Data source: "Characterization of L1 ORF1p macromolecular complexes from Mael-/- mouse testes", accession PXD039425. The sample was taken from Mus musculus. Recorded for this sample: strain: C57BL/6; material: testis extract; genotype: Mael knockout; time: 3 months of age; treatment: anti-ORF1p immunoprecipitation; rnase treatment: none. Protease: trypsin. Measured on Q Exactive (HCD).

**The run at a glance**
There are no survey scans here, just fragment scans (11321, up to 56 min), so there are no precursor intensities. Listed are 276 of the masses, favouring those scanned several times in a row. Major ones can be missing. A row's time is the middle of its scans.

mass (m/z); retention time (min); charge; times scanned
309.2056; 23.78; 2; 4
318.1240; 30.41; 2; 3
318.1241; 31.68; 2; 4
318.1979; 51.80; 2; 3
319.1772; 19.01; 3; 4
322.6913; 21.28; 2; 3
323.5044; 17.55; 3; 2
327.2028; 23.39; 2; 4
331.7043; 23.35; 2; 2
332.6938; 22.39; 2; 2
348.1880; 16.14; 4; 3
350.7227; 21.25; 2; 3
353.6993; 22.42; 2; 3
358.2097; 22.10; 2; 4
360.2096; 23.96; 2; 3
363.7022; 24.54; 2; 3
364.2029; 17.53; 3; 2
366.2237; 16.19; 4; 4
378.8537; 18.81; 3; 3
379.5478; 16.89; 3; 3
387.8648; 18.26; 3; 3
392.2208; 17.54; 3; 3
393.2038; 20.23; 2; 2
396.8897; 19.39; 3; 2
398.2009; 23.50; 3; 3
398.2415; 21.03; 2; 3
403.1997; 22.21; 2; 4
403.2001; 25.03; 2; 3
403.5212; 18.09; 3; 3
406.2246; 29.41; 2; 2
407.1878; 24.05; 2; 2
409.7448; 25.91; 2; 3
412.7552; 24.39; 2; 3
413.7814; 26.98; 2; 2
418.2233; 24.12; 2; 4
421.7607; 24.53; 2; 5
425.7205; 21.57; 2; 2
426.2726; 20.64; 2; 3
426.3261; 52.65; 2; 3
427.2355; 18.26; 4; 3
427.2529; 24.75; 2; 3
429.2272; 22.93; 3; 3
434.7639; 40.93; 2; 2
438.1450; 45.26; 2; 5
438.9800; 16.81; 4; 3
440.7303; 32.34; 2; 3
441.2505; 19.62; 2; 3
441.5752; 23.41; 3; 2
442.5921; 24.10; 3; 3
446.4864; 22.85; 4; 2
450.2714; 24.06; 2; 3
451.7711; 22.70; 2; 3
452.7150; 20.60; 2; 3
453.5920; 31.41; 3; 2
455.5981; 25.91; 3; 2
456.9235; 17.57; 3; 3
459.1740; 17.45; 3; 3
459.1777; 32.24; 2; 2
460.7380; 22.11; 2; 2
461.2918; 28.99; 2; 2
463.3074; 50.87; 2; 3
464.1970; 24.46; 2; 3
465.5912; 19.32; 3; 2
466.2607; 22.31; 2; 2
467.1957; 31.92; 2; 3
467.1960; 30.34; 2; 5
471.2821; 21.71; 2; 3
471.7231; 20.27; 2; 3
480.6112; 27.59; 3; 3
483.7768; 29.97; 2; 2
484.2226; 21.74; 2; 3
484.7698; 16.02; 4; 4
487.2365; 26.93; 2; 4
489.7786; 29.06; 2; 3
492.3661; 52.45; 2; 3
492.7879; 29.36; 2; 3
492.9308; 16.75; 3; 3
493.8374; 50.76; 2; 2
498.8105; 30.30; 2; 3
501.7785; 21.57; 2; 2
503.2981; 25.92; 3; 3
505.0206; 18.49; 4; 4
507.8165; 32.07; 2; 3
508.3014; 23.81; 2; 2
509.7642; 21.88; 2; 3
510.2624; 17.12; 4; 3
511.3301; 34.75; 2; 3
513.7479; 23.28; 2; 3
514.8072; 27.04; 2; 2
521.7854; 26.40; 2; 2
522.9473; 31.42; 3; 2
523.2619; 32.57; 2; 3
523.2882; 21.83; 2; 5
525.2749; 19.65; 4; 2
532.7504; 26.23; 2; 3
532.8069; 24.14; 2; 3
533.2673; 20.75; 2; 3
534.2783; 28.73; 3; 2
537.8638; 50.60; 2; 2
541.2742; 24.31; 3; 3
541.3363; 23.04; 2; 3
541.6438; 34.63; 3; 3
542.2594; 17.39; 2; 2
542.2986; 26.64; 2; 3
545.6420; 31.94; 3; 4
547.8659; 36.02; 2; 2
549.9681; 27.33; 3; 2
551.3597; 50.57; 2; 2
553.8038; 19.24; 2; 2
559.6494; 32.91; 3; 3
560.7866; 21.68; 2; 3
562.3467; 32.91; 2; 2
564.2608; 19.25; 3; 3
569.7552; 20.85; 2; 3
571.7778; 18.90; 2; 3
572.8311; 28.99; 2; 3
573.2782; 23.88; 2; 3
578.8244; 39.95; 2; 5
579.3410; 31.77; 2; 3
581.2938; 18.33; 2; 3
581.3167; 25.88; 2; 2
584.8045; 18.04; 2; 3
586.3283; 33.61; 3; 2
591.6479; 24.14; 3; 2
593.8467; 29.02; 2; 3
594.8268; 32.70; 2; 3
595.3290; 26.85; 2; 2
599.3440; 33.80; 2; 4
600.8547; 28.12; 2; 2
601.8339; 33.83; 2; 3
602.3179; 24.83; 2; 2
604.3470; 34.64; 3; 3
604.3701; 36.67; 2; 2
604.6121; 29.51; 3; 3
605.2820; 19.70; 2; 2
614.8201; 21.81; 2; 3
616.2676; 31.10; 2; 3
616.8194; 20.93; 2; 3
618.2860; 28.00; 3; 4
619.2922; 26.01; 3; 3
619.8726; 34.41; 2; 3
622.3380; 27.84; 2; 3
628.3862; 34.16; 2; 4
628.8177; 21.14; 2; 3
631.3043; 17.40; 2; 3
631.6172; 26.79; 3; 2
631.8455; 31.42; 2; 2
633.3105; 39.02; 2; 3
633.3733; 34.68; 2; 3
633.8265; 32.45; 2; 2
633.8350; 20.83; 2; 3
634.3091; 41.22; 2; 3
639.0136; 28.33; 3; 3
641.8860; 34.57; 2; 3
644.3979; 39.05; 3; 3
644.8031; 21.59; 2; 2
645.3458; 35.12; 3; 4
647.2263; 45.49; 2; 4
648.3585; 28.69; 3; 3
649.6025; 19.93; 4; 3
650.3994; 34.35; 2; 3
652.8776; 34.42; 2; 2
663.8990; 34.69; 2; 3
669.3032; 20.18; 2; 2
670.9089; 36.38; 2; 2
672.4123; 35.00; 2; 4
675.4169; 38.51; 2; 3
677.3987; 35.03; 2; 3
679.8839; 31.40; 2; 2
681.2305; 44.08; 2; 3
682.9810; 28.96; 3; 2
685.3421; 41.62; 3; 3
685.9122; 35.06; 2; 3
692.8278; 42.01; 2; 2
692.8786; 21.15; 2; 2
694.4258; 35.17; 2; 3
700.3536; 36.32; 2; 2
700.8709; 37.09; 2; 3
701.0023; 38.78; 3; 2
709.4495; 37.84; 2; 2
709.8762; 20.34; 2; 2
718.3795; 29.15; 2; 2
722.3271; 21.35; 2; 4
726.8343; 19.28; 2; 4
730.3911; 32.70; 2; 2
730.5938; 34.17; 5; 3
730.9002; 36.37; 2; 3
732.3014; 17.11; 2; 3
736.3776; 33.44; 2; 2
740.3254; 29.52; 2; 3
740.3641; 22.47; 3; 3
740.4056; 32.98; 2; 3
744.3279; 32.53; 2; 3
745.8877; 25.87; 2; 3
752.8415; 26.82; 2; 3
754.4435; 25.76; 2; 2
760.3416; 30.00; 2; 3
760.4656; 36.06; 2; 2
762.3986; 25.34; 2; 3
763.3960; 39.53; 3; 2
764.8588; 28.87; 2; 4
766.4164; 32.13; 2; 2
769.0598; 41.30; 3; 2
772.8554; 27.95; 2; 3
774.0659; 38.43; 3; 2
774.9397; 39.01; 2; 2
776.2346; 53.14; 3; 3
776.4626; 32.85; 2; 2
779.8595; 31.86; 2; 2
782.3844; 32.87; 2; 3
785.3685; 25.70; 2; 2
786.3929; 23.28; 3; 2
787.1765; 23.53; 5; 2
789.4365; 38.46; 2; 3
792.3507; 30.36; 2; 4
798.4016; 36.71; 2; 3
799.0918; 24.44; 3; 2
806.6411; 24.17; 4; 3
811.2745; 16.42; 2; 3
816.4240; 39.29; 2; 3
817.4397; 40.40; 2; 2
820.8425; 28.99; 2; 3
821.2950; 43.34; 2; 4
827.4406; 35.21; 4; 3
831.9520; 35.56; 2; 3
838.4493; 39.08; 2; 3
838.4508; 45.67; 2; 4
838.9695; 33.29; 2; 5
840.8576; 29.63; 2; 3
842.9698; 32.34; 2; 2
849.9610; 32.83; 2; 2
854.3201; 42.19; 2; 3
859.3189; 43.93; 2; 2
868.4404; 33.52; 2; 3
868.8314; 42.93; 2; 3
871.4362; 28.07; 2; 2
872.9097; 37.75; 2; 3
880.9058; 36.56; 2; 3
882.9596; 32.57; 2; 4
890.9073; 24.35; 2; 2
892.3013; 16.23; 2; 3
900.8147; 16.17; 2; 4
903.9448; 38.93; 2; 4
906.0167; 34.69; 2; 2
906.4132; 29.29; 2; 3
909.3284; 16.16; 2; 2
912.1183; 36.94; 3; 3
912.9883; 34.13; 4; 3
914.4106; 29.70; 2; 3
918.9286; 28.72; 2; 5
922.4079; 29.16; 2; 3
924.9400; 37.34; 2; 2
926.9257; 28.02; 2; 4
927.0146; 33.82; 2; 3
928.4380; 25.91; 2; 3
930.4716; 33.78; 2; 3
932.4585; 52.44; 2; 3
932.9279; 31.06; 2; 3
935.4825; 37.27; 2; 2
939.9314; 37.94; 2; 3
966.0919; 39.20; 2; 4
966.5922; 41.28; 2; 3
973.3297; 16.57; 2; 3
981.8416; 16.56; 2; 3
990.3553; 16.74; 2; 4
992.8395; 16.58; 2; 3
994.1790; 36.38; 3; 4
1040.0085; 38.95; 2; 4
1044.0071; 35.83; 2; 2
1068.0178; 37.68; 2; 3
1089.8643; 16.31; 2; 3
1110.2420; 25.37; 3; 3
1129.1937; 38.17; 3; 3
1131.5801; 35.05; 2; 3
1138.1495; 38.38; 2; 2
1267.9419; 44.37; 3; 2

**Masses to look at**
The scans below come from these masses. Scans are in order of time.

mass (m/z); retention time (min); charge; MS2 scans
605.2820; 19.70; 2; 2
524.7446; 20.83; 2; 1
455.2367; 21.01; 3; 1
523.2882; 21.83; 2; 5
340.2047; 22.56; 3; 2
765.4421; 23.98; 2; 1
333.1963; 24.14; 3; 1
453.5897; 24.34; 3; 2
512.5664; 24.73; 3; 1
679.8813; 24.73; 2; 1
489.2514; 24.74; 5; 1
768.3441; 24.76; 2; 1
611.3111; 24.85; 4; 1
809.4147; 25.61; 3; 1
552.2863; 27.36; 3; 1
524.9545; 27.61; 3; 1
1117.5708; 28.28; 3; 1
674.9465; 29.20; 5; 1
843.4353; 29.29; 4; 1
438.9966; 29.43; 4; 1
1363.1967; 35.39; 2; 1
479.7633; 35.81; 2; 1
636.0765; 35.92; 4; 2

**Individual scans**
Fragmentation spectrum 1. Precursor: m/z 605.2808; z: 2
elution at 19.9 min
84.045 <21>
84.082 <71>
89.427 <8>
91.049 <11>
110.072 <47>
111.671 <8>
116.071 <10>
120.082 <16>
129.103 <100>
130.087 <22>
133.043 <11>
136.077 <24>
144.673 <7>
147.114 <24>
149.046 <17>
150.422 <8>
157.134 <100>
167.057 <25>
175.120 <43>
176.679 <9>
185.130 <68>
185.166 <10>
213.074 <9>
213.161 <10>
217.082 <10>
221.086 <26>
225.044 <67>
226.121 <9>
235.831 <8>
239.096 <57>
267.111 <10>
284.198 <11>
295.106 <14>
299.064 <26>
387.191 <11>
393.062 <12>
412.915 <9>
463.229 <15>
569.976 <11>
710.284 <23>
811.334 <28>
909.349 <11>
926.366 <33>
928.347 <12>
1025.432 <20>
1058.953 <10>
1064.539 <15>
Peaks accounted for: 175.120 = y1 +R; 463.229 = y4 +SSN; 710.284 = y6 +SC(+57.02); 811.334 = y7 +T; 926.366 = y8 +D; 1025.432 = y9 +V; 185.130 = b2 +AL; 284.198 = b3 +V; 909.349 = y8-NH3; 157.134 = a2; 133.043 = Imm-C(cam)
First choice: ALVDTSC(+57.02)SSNR
ID confidence: high, 99%
Alternatives: -

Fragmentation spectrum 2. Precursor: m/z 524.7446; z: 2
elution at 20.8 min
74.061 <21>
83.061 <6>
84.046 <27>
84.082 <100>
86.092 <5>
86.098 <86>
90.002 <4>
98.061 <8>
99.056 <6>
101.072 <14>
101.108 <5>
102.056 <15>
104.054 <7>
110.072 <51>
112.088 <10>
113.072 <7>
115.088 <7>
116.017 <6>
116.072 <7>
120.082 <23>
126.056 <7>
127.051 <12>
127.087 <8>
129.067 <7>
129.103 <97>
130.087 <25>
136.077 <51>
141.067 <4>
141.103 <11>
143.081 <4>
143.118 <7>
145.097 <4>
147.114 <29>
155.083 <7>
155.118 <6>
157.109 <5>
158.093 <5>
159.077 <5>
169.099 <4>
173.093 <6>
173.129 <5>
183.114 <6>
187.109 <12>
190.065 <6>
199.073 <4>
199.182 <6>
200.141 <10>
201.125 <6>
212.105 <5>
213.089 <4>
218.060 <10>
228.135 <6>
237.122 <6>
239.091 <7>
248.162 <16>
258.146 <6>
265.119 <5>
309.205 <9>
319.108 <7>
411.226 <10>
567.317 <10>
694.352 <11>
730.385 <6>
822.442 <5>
Peaks accounted for: 147.114 = y1 +K; 248.162 = y2 +T; 411.226 = y3 +Y; 567.317 = y5 +GV; 730.385 = y6 +Y; 218.060 = b2 +C(+57.02)G; 319.108 = b3 +T; 129.103 = y1-H2O; 130.087 = y1-NH3; 190.065 = a2; 74.061 = Imm-T; 84.082 = Imm-K-NH3; 101.108 = Imm-K; 136.077 = Imm-Y
First choice: C(+57.02)GTYGVYTK
ID confidence: high, 99%
Alternatives: -

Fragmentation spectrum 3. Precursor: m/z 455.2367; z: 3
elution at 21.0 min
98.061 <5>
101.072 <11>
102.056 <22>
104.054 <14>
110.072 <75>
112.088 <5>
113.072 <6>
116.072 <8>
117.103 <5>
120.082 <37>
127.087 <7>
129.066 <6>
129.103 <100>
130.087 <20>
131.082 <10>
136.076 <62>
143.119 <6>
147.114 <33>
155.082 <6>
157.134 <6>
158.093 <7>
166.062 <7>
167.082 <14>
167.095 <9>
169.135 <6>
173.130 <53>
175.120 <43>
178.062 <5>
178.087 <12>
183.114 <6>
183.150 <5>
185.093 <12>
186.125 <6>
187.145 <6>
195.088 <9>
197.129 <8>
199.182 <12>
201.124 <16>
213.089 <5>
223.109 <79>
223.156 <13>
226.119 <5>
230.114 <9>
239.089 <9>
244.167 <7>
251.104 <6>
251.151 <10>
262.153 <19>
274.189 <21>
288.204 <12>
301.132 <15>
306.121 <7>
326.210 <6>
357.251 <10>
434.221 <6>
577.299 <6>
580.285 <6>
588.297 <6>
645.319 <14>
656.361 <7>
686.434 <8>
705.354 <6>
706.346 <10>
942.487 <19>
Peaks accounted for: 175.120 = y1 +R; 434.221 = y3 +MQ; 588.297 = y5 +GP; 645.319 = y6 +G; 942.487 = y9 +PSL; 158.093 = y1-NH3; 101.072 = Imm-Q; 104.054 = Imm-M; 110.072 = Imm-H; 112.088 = Imm-R-NH3
First choice: VQGHPSLGGPMQR
ID confidence: fairly high, 90%
Alternatives: -

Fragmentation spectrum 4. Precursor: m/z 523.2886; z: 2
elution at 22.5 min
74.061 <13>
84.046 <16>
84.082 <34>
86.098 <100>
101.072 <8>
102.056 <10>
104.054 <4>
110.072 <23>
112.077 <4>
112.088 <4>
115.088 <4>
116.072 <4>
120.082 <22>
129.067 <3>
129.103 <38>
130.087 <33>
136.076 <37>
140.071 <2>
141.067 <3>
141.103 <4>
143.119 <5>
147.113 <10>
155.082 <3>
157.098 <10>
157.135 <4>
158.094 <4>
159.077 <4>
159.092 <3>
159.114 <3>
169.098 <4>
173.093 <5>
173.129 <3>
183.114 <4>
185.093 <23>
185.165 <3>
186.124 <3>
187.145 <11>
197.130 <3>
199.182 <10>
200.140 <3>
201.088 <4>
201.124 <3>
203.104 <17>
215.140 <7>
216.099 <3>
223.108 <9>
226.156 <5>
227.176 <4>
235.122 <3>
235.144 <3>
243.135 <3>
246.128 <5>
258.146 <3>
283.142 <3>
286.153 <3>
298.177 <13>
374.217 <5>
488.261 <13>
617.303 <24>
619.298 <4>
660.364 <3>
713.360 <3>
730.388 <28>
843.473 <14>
Peaks accounted for: 374.217 = y3 +AQR; 488.261 = y4 +N; 617.303 = y5 +E; 730.388 = y6 +L; 843.473 = y7 +L; 203.104 = b2 +TT; 158.094 = y1-NH3; 286.153 = y2-NH3; 713.360 = y6-NH3; 185.093 = b2-H2O; 298.177 = b3-H2O; 74.061 = a1; 84.046 = Imm-E-H2O; 86.098 = Imm-L/I; 101.072 = Imm-Q; 102.056 = Imm-E; 112.088 = Imm-R-NH3
First choice: TTLLENAQR
ID confidence: high, 99%
Alternatives: -

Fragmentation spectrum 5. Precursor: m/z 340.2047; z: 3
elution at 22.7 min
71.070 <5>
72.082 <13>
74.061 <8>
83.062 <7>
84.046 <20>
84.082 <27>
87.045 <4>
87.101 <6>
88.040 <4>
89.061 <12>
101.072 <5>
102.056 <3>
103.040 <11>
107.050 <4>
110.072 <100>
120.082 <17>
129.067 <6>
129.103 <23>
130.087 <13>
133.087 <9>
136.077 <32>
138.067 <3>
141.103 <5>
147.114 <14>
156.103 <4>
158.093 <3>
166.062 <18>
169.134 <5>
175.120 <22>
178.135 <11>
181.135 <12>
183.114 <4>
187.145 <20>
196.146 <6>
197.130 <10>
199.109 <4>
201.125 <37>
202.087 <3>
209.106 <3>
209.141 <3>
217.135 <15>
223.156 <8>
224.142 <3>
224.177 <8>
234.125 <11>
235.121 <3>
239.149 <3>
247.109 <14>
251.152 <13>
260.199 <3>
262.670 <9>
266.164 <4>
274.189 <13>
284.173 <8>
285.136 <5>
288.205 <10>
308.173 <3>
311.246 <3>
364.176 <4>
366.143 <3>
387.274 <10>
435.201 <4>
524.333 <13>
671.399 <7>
Peaks accounted for: 175.120 = y1 +R; 288.205 = y2 +I; 387.274 = y3 +V; 524.333 = y4 +H; 262.670 = y4^2; 671.399 = y5 +F; 251.152 = b2 +LH; 158.093 = y1-NH3; 223.156 = a2; 72.082 = Imm-V; 110.072 = Imm-H; 120.082 = Imm-F
First choice: LHPFHVIR
ID confidence: high, 99%
Alternatives: -

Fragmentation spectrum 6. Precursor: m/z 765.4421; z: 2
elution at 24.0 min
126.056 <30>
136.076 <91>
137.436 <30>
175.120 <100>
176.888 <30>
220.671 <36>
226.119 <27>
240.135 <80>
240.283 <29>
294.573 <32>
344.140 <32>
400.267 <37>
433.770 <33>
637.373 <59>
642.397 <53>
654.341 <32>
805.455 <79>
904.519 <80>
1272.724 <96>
Peaks accounted for: 175.120 = y1 +R; 400.267 = y3 +KP; 642.397 = y5 +IE; 805.455 = y6 +Y; 904.519 = y7 +V; 1272.724 = y11; 240.135 = b2-H2O; 136.076 = Imm-Y
First choice: KEPGTLVYIEKPR
ID confidence: high, 98%
Alternatives: -

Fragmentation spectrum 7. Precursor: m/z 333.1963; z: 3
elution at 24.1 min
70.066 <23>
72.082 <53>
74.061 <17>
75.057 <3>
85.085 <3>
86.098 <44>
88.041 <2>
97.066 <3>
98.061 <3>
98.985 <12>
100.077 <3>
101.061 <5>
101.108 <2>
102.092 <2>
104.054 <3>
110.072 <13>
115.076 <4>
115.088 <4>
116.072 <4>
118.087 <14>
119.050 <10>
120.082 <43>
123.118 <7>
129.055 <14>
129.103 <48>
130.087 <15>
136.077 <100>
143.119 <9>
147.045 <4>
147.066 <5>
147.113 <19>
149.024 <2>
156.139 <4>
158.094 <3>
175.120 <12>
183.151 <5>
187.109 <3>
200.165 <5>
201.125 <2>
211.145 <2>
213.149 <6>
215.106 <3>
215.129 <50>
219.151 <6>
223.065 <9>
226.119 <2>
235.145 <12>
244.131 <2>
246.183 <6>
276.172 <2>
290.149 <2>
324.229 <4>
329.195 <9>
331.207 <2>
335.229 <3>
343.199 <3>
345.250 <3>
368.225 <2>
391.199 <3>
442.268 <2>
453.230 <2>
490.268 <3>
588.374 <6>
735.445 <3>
Peaks accounted for: 147.113 = y1 +K; 74.061 = y1^2; 246.183 = y2 +V; 345.250 = y3 +V; 588.374 = y5 +KD; 735.445 = y6 +F; 368.225 = y6^2; 129.103 = y1-H2O; 130.087 = y1-NH3; 442.268 = y4-H2O; 235.145 = a2; 187.109 = int DV-CO; 215.106 = int DV; 244.131 = int KD; 276.172 = int FK; 343.199 = int KDV; 391.199 = int FKD; 490.268 = int VFKD; 72.082 = Imm-V; 88.041 = Imm-D; 101.108 = Imm-K; 120.082 = Imm-F; 136.077 = Imm-Y
First choice: YVFKDVVK
ID confidence: high, 98%
Alternatives: -

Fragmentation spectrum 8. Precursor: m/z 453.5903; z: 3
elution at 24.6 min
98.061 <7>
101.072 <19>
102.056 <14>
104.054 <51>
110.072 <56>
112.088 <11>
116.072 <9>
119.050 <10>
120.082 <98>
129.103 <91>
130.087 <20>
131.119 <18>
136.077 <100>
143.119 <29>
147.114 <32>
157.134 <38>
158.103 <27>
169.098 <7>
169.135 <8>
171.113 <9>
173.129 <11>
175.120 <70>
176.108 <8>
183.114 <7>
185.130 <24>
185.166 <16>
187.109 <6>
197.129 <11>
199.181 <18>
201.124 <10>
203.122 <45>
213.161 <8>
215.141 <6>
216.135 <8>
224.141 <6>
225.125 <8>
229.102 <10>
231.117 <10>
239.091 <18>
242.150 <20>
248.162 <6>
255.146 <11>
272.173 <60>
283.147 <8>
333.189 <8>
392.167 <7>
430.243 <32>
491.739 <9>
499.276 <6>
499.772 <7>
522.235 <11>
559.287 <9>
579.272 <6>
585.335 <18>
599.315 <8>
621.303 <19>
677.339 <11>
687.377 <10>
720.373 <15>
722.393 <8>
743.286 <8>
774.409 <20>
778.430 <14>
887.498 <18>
Peaks accounted for: 175.120 = y1 +R; 333.189 = y3 +SA; 430.243 = y4 +P; 559.287 = y5 +E; 687.377 = y6 +K; 774.409 = y7 +S; 887.498 = y8 +L; 231.117 = b2 +MV; 499.276 = y9-H2O^2; 499.772 = y9-NH3^2; 203.122 = a2; 101.072 = Imm-Q; 102.056 = Imm-E; 104.054 = Imm-M; 112.088 = Imm-R-NH3
First choice: MVLQLSKEPSAR
ID confidence: high, 99%
Alternatives: -

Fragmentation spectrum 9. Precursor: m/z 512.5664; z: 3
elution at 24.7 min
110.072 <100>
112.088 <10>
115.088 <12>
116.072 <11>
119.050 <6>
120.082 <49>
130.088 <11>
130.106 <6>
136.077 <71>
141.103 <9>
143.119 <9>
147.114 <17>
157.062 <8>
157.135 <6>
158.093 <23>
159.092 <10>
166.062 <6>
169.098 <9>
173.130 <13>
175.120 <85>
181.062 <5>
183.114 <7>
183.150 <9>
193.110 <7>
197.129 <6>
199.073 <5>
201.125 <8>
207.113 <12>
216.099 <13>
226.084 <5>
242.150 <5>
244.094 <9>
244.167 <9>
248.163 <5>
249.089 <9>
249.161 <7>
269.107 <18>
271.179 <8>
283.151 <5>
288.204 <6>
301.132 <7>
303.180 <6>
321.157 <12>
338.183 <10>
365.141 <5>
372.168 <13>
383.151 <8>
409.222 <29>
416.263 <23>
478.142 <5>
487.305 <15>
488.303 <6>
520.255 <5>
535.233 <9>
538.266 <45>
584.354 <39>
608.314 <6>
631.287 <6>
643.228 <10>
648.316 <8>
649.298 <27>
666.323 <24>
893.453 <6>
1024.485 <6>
Peaks accounted for: 175.120 = y1 +R; 338.183 = y2 +Y; 409.222 = y3 +A; 538.266 = y4 +E; 666.323 = y5 +Q; 893.453 = y7 +NI; 1024.485 = y8 +M; 244.094 = b2 +NE; 158.093 = y1-NH3; 321.157 = y2-NH3; 520.255 = y4-H2O; 648.316 = y5-H2O; 649.298 = y5-NH3; 226.084 = b2-H2O; 216.099 = a2; 242.150 = int IQ; 269.107 = int MH; 383.151 = int HMN; 110.072 = Imm-H; 112.088 = Imm-R-NH3; 136.077 = Imm-Y
First choice: NEMHMNIQEAYR
ID confidence: high, 99%
Alternatives: -

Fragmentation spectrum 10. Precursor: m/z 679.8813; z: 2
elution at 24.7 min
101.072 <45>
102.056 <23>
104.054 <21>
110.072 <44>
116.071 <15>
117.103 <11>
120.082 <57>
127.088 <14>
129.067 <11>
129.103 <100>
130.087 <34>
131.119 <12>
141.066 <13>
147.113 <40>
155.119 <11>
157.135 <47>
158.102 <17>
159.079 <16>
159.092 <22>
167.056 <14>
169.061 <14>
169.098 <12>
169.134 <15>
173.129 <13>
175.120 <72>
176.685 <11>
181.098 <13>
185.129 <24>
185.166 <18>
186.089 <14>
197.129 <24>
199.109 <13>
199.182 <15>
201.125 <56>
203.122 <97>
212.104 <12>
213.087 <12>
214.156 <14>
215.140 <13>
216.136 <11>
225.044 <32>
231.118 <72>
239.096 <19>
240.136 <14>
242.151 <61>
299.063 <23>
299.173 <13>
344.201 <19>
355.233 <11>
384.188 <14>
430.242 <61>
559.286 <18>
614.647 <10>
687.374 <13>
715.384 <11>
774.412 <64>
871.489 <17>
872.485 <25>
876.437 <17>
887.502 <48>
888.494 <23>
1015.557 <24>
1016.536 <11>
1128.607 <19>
The same neutral mass as scan 8, at another charge and at about the same time. Shared peaks include that scan's b2, y1, y4, y5, y6, y7 and y8.
Peaks accounted for: 175.120 = y1 +R; 430.242 = y4 +PSA; 559.286 = y5 +E; 687.374 = y6 +K; 774.412 = y7 +S; 887.502 = y8 +L; 1015.557 = y9 +Q; 231.118 = b2 +MV; 344.201 = b3 +L; 203.122 = a2; 355.233 = int LQL; 101.072 = Imm-Q; 102.056 = Imm-E; 104.054 = Imm-M
First choice: MVLQLSKEPSAR
ID confidence: high, 99%
Alternatives: -

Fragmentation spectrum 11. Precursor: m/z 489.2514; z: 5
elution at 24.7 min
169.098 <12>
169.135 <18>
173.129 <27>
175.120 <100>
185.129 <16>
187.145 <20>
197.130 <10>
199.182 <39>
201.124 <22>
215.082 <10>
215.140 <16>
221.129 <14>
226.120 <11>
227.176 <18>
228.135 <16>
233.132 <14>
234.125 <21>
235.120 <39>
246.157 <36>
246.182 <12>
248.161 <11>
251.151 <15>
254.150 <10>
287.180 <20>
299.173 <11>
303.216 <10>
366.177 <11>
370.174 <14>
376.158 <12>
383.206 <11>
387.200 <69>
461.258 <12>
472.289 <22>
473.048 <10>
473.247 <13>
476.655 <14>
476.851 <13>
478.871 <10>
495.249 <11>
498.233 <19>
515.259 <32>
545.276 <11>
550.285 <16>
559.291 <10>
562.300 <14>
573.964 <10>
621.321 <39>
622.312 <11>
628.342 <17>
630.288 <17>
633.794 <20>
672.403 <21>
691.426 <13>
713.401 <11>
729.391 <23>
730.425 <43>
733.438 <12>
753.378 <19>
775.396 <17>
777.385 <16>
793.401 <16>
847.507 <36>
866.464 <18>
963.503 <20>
Peaks accounted for: 175.120 = y1 +R; 387.200 = y3 +PD; 515.259 = y4 +Q; 628.342 = y5 +L; 729.391 = y6 +T; 963.503 = y8 +PH; 559.291 = y10^2 +GP; 573.964 = y15^3; 376.158 = b3 +M(+15.99)ID; 370.174 = y3-NH3; 498.233 = y4-NH3; 473.247 = y8-H2O^2; 550.285 = y10-H2O^2; 197.130 = b2-CH4SO; 562.300 = b5-CH4SO; 233.132 = a2; 366.177 = int DLH
First choice: M(+15.99)IDLHPHLNTHGPPHTLQPDR
ID confidence: fairly high, 95%
Alternatives: -

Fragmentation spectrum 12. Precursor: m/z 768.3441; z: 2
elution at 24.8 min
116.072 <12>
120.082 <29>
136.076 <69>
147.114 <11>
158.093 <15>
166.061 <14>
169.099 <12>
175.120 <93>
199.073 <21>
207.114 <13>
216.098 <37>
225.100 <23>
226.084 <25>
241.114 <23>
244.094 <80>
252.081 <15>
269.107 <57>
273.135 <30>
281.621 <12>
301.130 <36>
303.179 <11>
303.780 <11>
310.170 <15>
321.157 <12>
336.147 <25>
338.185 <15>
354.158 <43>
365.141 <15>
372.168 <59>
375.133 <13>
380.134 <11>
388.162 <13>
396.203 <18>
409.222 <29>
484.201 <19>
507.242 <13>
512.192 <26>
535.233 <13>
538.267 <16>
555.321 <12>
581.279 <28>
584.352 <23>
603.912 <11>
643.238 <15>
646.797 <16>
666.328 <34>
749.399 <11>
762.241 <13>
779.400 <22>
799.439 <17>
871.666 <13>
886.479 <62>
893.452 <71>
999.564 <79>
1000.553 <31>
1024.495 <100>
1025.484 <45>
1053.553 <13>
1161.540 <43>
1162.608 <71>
Same neutral mass as scan 9, at another charge and at about the same time. The peaks in common include that scan's b2, y1, y2, y3, y4, y5, y7 and y8.
Peaks accounted for: 175.120 = y1 +R; 338.185 = y2 +Y; 409.222 = y3 +A; 538.267 = y4 +E; 666.328 = y5 +Q; 779.400 = y6 +I; 893.452 = y7 +N; 1024.495 = y8 +M; 1161.540 = y9 +H; 581.279 = y9^2; 646.797 = y10^2 +M; 244.094 = b2 +NE; 375.133 = b3 +M; 512.192 = b4 +H; 643.238 = b5 +M; 158.093 = y1-NH3; 321.157 = y2-NH3; 226.084 = b2-H2O; 216.098 = a2; 484.201 = a4; 241.114 = int MH-CO; 269.107 = int MH; 136.076 = Imm-Y
First choice: NEMHMNIQEAYR
ID confidence: high, 99%
Alternatives: -

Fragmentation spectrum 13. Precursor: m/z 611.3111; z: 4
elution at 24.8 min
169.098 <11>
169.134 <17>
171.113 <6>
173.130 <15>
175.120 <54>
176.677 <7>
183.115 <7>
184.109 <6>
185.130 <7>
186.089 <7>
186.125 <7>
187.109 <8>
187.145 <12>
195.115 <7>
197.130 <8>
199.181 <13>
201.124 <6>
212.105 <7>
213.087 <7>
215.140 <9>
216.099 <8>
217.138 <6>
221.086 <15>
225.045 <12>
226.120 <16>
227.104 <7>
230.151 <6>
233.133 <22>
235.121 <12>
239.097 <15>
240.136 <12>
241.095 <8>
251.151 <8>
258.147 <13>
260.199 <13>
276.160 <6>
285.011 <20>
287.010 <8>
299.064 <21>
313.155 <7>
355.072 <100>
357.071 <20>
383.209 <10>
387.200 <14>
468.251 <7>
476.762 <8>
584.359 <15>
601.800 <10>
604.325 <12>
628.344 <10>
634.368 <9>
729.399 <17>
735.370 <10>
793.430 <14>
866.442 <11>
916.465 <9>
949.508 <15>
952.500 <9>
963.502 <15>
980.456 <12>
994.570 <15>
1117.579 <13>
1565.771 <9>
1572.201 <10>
The same neutral mass as scan 11, at another charge and at about the same time. The peaks in common include scan 11's y1, y3, y5, y6 and y8.
Peaks accounted for: 175.120 = y1 +R; 387.200 = y3 +PD; 628.344 = y5 +LQ; 729.399 = y6 +T; 963.502 = y8 +PH; 1117.579 = y10 +GP; 735.370 = y13^2 +NTH; 197.130 = b2-CH4SO; 233.133 = a2
First choice: M(+15.99)IDLHPHLNTHGPPHTLQPDR
ID confidence: fairly high, 85%
Alternatives: -

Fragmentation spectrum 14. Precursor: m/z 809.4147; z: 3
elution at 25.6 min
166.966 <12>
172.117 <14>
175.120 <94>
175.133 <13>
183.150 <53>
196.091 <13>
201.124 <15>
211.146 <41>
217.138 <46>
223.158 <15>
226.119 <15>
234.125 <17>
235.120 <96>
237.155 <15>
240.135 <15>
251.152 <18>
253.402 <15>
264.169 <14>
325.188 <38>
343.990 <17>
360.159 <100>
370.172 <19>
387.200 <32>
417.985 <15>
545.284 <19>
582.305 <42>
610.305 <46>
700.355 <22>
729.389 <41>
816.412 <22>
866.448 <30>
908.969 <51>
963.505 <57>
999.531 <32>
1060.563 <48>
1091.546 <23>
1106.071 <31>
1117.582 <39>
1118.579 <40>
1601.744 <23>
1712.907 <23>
Compared with scan 13, the neutral mass is about 15.99 Da lighter. Recurring here: that scan's y1, y3, y6, y8 and y10.
Peaks accounted for: 175.120 = y1 +R; 387.200 = y3 +PD; 729.389 = y6 +TLQ; 866.448 = y7 +H; 963.505 = y8 +P; 1060.563 = y9 +P; 1117.582 = y10 +G; 908.969 = y16^2; 1091.546 = y19^2 +DLH; 360.159 = b3 +MID; 610.305 = b5 +LH; 370.172 = y3-NH3; 217.138 = a2; 582.305 = a5; 223.158 = int LH-CO; 226.119 = int QP; 235.120 = int HP; 251.152 = int LH; 700.355 = int PHLNTH; 1118.579 = y10 isotope
First choice: MIDLHPHLNTHGPPHTLQPDR
ID confidence: high, 99%
Alternatives: -

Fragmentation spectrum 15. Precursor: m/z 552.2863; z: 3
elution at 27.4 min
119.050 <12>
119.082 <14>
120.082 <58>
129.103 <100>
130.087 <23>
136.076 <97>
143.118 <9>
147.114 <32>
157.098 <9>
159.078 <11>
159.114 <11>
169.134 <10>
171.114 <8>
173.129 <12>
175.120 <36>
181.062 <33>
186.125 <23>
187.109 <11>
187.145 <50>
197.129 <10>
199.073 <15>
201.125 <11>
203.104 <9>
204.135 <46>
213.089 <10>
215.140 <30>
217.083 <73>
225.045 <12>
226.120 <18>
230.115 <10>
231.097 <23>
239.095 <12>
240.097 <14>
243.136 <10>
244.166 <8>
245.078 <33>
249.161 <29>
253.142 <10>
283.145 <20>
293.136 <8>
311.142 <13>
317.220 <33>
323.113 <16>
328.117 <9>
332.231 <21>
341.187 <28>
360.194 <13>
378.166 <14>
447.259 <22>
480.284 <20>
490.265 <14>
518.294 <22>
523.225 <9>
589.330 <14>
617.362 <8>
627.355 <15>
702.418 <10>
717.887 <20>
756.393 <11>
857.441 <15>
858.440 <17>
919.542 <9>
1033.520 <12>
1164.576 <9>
Peaks accounted for: 147.114 = y1 +K; 332.231 = y3 +GK; 447.259 = y4 +N(+0.98); 518.294 = y5 +A; 617.362 = y6 +V; 1033.520 = y10; 1164.576 = y11 +M; 129.103 = y1-H2O; 130.087 = y1-NH3; 857.441 = y8-H2O; 360.194 = b3-H2O; 249.161 = a2; 136.076 = Imm-Y
First choice: IYTIMSAEEVAN(+0.98)GKK
ID confidence: fairly high, 90%
Alternatives: ITYIMSAEEVAN(+0.98)GKK (very low, 5%)
Two adjacent residues could be the other way round.

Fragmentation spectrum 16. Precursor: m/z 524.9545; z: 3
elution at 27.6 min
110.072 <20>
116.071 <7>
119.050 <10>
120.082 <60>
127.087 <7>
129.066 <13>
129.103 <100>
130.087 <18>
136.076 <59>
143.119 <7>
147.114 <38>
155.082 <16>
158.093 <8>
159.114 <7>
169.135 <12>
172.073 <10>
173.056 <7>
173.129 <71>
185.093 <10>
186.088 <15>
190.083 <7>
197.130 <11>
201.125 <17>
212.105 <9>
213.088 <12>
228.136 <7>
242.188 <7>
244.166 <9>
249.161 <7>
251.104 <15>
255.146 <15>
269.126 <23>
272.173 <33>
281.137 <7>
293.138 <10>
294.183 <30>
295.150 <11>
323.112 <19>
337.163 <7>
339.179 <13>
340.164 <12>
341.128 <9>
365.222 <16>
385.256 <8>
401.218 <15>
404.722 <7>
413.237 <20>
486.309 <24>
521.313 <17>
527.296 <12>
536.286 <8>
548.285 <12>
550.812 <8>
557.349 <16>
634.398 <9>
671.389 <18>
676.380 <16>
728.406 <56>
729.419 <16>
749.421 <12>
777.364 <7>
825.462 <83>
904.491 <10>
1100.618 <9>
Peaks accounted for: 401.218 = y3 +PER; 548.285 = y4 +F; 676.380 = y5 +K; 904.491 = y7 +EV; 1100.618 = y9 +PV; 550.812 = y9^2; 201.125 = b2 +SL; 158.093 = y1-NH3; 173.129 = a2; 120.082 = Imm-F
First choice: SLGQSPVEVKFPER
ID confidence: fairly high, 90%
Alternatives: -

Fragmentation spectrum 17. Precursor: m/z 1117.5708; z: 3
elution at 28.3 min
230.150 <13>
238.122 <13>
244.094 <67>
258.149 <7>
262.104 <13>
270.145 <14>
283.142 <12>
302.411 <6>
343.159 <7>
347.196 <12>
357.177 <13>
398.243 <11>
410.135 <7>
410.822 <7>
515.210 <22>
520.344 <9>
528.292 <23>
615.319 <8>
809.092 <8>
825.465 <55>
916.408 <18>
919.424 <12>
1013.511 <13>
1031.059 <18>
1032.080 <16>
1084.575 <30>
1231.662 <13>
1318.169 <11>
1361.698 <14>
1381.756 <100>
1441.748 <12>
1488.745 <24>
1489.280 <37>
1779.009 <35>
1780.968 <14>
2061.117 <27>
Peaks accounted for: 528.292 = y5; 615.319 = y6 +S; 825.465 = y8 +PL; 1084.575 = y11 +AST; 1381.756 = y14 +PSI; 1779.009 = y18; 2061.117 = y21 +PNA; 1031.059 = y21^2; 1231.662 = y25^2; 1488.745 = y31^2; 262.104 = b3 +SSS; 244.094 = b3-H2O; 357.177 = b4-H2O; 230.150 = int TK; 270.145 = int PAT; 283.142 = int PNA; 398.243 = int PATK; 515.210 = int PSASGD
First choice: SSSLPSASGDSSNLPNAPATKPSIASTPLSPQAGR
ID confidence: fairly high, 90%
Alternatives: -

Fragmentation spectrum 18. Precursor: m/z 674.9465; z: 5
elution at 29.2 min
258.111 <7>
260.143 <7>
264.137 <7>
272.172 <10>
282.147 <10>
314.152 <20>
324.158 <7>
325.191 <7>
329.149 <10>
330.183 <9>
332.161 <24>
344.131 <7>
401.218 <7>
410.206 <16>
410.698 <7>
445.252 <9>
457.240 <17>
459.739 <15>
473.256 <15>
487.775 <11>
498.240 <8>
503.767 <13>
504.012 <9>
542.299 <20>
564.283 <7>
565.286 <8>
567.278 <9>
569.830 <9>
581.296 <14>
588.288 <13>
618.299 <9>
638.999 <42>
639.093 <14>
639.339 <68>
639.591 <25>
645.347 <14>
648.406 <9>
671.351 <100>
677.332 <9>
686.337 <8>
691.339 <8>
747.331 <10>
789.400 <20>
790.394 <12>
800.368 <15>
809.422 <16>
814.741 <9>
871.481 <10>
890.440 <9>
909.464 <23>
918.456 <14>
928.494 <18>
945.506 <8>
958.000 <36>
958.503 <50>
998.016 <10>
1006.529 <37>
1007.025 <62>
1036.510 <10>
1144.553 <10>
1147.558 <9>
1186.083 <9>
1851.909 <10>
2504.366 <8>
Peaks accounted for: 564.283 = y4; 789.400 = y6 +PQ; 945.506 = y7 +R; 473.256 = y7^2; 581.296 = y9^2 +TD; 645.347 = y10^2 +K; 809.422 = y13^2 +SQL; 909.464 = y15^2 +EA; 958.000 = y16^2 +P; 638.999 = y16^3; 1006.529 = y17^2 +P; 671.351 = y17^3; 918.456 = y24^3; 618.299 = b5; 747.331 = b6 +E; 1144.553 = y9-NH3; 998.016 = y17-NH3^2; 344.131 = b3-H2O; 800.368 = b7-H2O; 1147.558 = b21-NH3^2; 264.137 = int PPS-H2O; 282.147 = int PPS; 314.152 = int PSF-H2O; 324.158 = int PPE; 329.149 = int QEA; 332.161 = int PSF; 457.240 = int KQEA; 542.299 = int PPSFL; 639.339 = y16^3 isotope; 958.503 = y16^2 isotope; 1007.025 = y17^2 isotope
First choice: TEMKQEAPPSFLPPEASQLKTDRPQFQNR
ID confidence: fairly high, 90%
Alternatives: -

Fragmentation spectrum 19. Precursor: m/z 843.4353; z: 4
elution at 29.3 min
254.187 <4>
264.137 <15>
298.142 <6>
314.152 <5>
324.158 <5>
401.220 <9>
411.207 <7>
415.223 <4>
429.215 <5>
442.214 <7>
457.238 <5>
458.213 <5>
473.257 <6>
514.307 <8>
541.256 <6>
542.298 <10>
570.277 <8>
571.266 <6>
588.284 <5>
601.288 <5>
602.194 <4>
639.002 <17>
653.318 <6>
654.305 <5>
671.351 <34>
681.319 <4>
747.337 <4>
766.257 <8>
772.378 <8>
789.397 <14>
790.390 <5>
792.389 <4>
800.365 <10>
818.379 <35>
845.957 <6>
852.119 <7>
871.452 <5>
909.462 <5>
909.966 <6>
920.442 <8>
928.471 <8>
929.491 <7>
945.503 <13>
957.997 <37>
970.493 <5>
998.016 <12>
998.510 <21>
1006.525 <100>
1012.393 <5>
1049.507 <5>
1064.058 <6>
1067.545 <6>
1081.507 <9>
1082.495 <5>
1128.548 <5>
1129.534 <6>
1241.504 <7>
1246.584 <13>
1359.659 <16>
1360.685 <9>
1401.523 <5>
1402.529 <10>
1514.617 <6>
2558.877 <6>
Same neutral mass as scan 18, at another charge and at about the same time. Recurring here: that scan's y6, y7, y7^2, y15^2, y16^2, y16^3, y17^2 and y17^3.
Peaks accounted for: 789.397 = y6; 945.503 = y7 +R; 473.257 = y7^2; 909.462 = y15^2; 957.997 = y16^2 +P; 639.002 = y16^3; 1006.525 = y17^2 +P; 671.351 = y17^3; 747.337 = b6; 818.379 = b7 +A; 458.213 = b8^2 +P; 1246.584 = b11 +PSF; 1359.659 = b12 +L; 772.378 = y6-NH3; 928.471 = y7-NH3; 998.016 = y17-NH3^2; 800.365 = b7-H2O; 1081.507 = b10-H2O; 1082.495 = b10-NH3; 541.256 = b10-H2O^2; 298.142 = int EAP; 324.158 = int PPE; 429.215 = int PPSF; 542.298 = int PPSFL; 909.966 = y15^2 isotope; 998.510 = y17-NH3^2 isotope
First choice: TEMKQEAPPSFLPPEASQLKTDRPQFQNR
ID confidence: fairly high, 90%
Alternatives: -

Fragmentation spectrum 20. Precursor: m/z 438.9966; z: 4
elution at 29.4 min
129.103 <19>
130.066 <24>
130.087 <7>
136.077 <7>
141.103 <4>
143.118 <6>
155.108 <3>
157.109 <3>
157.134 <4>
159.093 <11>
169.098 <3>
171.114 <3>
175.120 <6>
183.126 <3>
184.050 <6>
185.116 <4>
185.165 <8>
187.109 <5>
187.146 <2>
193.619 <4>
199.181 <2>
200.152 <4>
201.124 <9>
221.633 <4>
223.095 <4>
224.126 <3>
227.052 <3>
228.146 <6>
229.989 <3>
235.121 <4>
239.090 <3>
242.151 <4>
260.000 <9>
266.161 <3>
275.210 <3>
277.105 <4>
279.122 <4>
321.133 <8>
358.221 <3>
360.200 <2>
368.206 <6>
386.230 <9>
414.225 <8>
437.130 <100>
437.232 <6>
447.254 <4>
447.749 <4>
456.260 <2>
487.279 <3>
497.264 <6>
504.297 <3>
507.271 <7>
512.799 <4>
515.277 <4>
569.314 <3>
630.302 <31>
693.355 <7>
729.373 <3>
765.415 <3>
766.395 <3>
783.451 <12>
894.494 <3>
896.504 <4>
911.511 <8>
Peaks accounted for: 569.314 = y4; 783.451 = y6 +TL; 911.511 = y7 +Q; 456.260 = y7^2; 512.799 = y8^2 +I; 447.254 = y11^3 +TDV; 228.146 = b2 +RA; 414.225 = b3 +W; 515.277 = b4 +T; 630.302 = b5 +D; 729.373 = b6 +V; 129.103 = y1-H2O; 130.087 = y1-NH3; 266.161 = y2-H2O; 894.494 = y7-NH3; 447.749 = y7-NH3^2; 497.264 = b4-H2O; 200.152 = a2; 386.230 = a3; 487.279 = a4; 159.093 = Imm-W
First choice: RAWTDVIQTLREHK
ID confidence: high, 99%
Alternatives: -

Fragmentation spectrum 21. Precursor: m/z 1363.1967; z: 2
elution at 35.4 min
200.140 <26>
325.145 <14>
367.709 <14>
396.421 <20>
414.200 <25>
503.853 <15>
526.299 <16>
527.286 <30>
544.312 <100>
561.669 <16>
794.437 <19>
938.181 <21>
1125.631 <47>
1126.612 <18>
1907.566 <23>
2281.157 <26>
Peaks accounted for: 544.312 = y5; 1125.631 = y10; 414.200 = b4; 527.286 = b5 +L; 526.299 = y5-H2O; 200.140 = a2
First choice: NIADLMTQAGVEELDPENKIPTAQK
ID confidence: low, 60%
Alternatives: -

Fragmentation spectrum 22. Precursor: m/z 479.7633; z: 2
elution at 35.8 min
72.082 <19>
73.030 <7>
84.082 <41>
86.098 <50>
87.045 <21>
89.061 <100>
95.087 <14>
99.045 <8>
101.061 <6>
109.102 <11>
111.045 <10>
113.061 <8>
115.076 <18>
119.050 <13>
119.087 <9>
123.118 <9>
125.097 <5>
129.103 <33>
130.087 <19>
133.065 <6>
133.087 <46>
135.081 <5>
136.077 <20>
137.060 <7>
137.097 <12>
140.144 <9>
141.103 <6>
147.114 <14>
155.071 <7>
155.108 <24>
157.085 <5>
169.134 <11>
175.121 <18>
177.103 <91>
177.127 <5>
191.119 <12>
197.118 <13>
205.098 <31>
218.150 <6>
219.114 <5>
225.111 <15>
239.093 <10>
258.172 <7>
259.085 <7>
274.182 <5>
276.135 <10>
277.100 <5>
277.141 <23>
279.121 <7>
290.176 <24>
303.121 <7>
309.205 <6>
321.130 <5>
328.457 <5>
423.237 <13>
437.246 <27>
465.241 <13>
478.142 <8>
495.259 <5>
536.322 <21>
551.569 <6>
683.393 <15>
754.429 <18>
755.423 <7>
Peaks accounted for: 175.121 = y1 +R; 423.237 = y3 +TF; 536.322 = y4 +L; 683.393 = y5 +F; 754.429 = y6 +A; 205.098 = b2 +GF; 276.135 = b3 +A; 177.103 = a2; 86.098 = Imm-L/I
First choice: GFAFLTFR
ID confidence: high, 99%
Alternatives: -

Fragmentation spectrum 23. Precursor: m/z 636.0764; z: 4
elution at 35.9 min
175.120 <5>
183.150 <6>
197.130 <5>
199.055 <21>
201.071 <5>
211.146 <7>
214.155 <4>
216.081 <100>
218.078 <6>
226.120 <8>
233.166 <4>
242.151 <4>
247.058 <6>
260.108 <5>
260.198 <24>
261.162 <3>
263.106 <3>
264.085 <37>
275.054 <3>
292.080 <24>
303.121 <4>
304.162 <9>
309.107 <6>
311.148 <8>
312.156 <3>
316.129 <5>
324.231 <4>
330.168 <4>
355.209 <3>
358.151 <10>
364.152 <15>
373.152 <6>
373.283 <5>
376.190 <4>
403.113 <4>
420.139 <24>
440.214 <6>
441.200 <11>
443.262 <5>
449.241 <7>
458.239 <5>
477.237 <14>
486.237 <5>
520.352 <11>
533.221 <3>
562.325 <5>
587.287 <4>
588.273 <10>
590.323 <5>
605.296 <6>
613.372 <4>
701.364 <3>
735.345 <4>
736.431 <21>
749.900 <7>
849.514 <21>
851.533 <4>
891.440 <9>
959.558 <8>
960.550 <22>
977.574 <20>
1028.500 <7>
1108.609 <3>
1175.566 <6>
Peaks accounted for: 175.120 = y1 +R; 304.162 = y2 +E; 735.345 = y6; 891.440 = y8 +GV; 1028.500 = y9 +H; 1175.566 = y10 +F; 701.364 = y12^2 +II; 749.900 = y13^2 +P; 316.129 = b2 +WE; 373.152 = b3 +G; 486.237 = b4 +L; 587.287 = y5-NH3; 458.239 = a4
First choice: WEGLPQQGFPIIFHGVMGKDER
ID confidence: fairly high, 90%
Alternatives: -
Further peaks fit a co-eluting peptide: C(+57.02)MQLTDFILK [z=2] - 260.198 = y2; 292.080 = b2; 373.283 = y3; 420.139 = b3; 520.352 = y4; 533.221 = b4; 736.431 = y6; 849.514 = y7; 977.574 = y8; 1108.609 = y9

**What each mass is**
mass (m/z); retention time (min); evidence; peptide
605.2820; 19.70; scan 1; ALVDTSC(+57.02)SSNR
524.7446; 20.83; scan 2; C(+57.02)GTYGVYTK
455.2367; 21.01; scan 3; VQGHPSLGGPMQR
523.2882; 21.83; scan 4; TTLLENAQR
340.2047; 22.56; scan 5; LHPFHVIR
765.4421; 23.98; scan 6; KEPGTLVYIEKPR
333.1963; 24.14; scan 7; YVFKDVVK
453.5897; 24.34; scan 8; MVLQLSKEPSAR
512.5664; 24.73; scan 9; NEMHMNIQEAYR
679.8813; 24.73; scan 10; MVLQLSKEPSAR
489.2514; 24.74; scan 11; M(+15.99)IDLHPHLNTHGPPHTLQPDR
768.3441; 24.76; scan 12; NEMHMNIQEAYR
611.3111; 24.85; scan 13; M(+15.99)IDLHPHLNTHGPPHTLQPDR
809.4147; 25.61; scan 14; MIDLHPHLNTHGPPHTLQPDR
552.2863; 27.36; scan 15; IYTIMSAEEVAN(+0.98)GKK
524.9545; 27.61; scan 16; SLGQSPVEVKFPER
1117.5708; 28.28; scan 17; SSSLPSASGDSSNLPNAPATKPSIASTPLSPQAGR
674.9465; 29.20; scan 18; TEMKQEAPPSFLPPEASQLKTDRPQFQNR
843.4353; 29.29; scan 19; TEMKQEAPPSFLPPEASQLKTDRPQFQNR
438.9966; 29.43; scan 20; RAWTDVIQTLREHK
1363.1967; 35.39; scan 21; NIADLMTQAGVEELDPENKIPTAQK (uncertain)
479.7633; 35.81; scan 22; GFAFLTFR
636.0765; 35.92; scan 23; WEGLPQQGFPIIFHGVMGKDER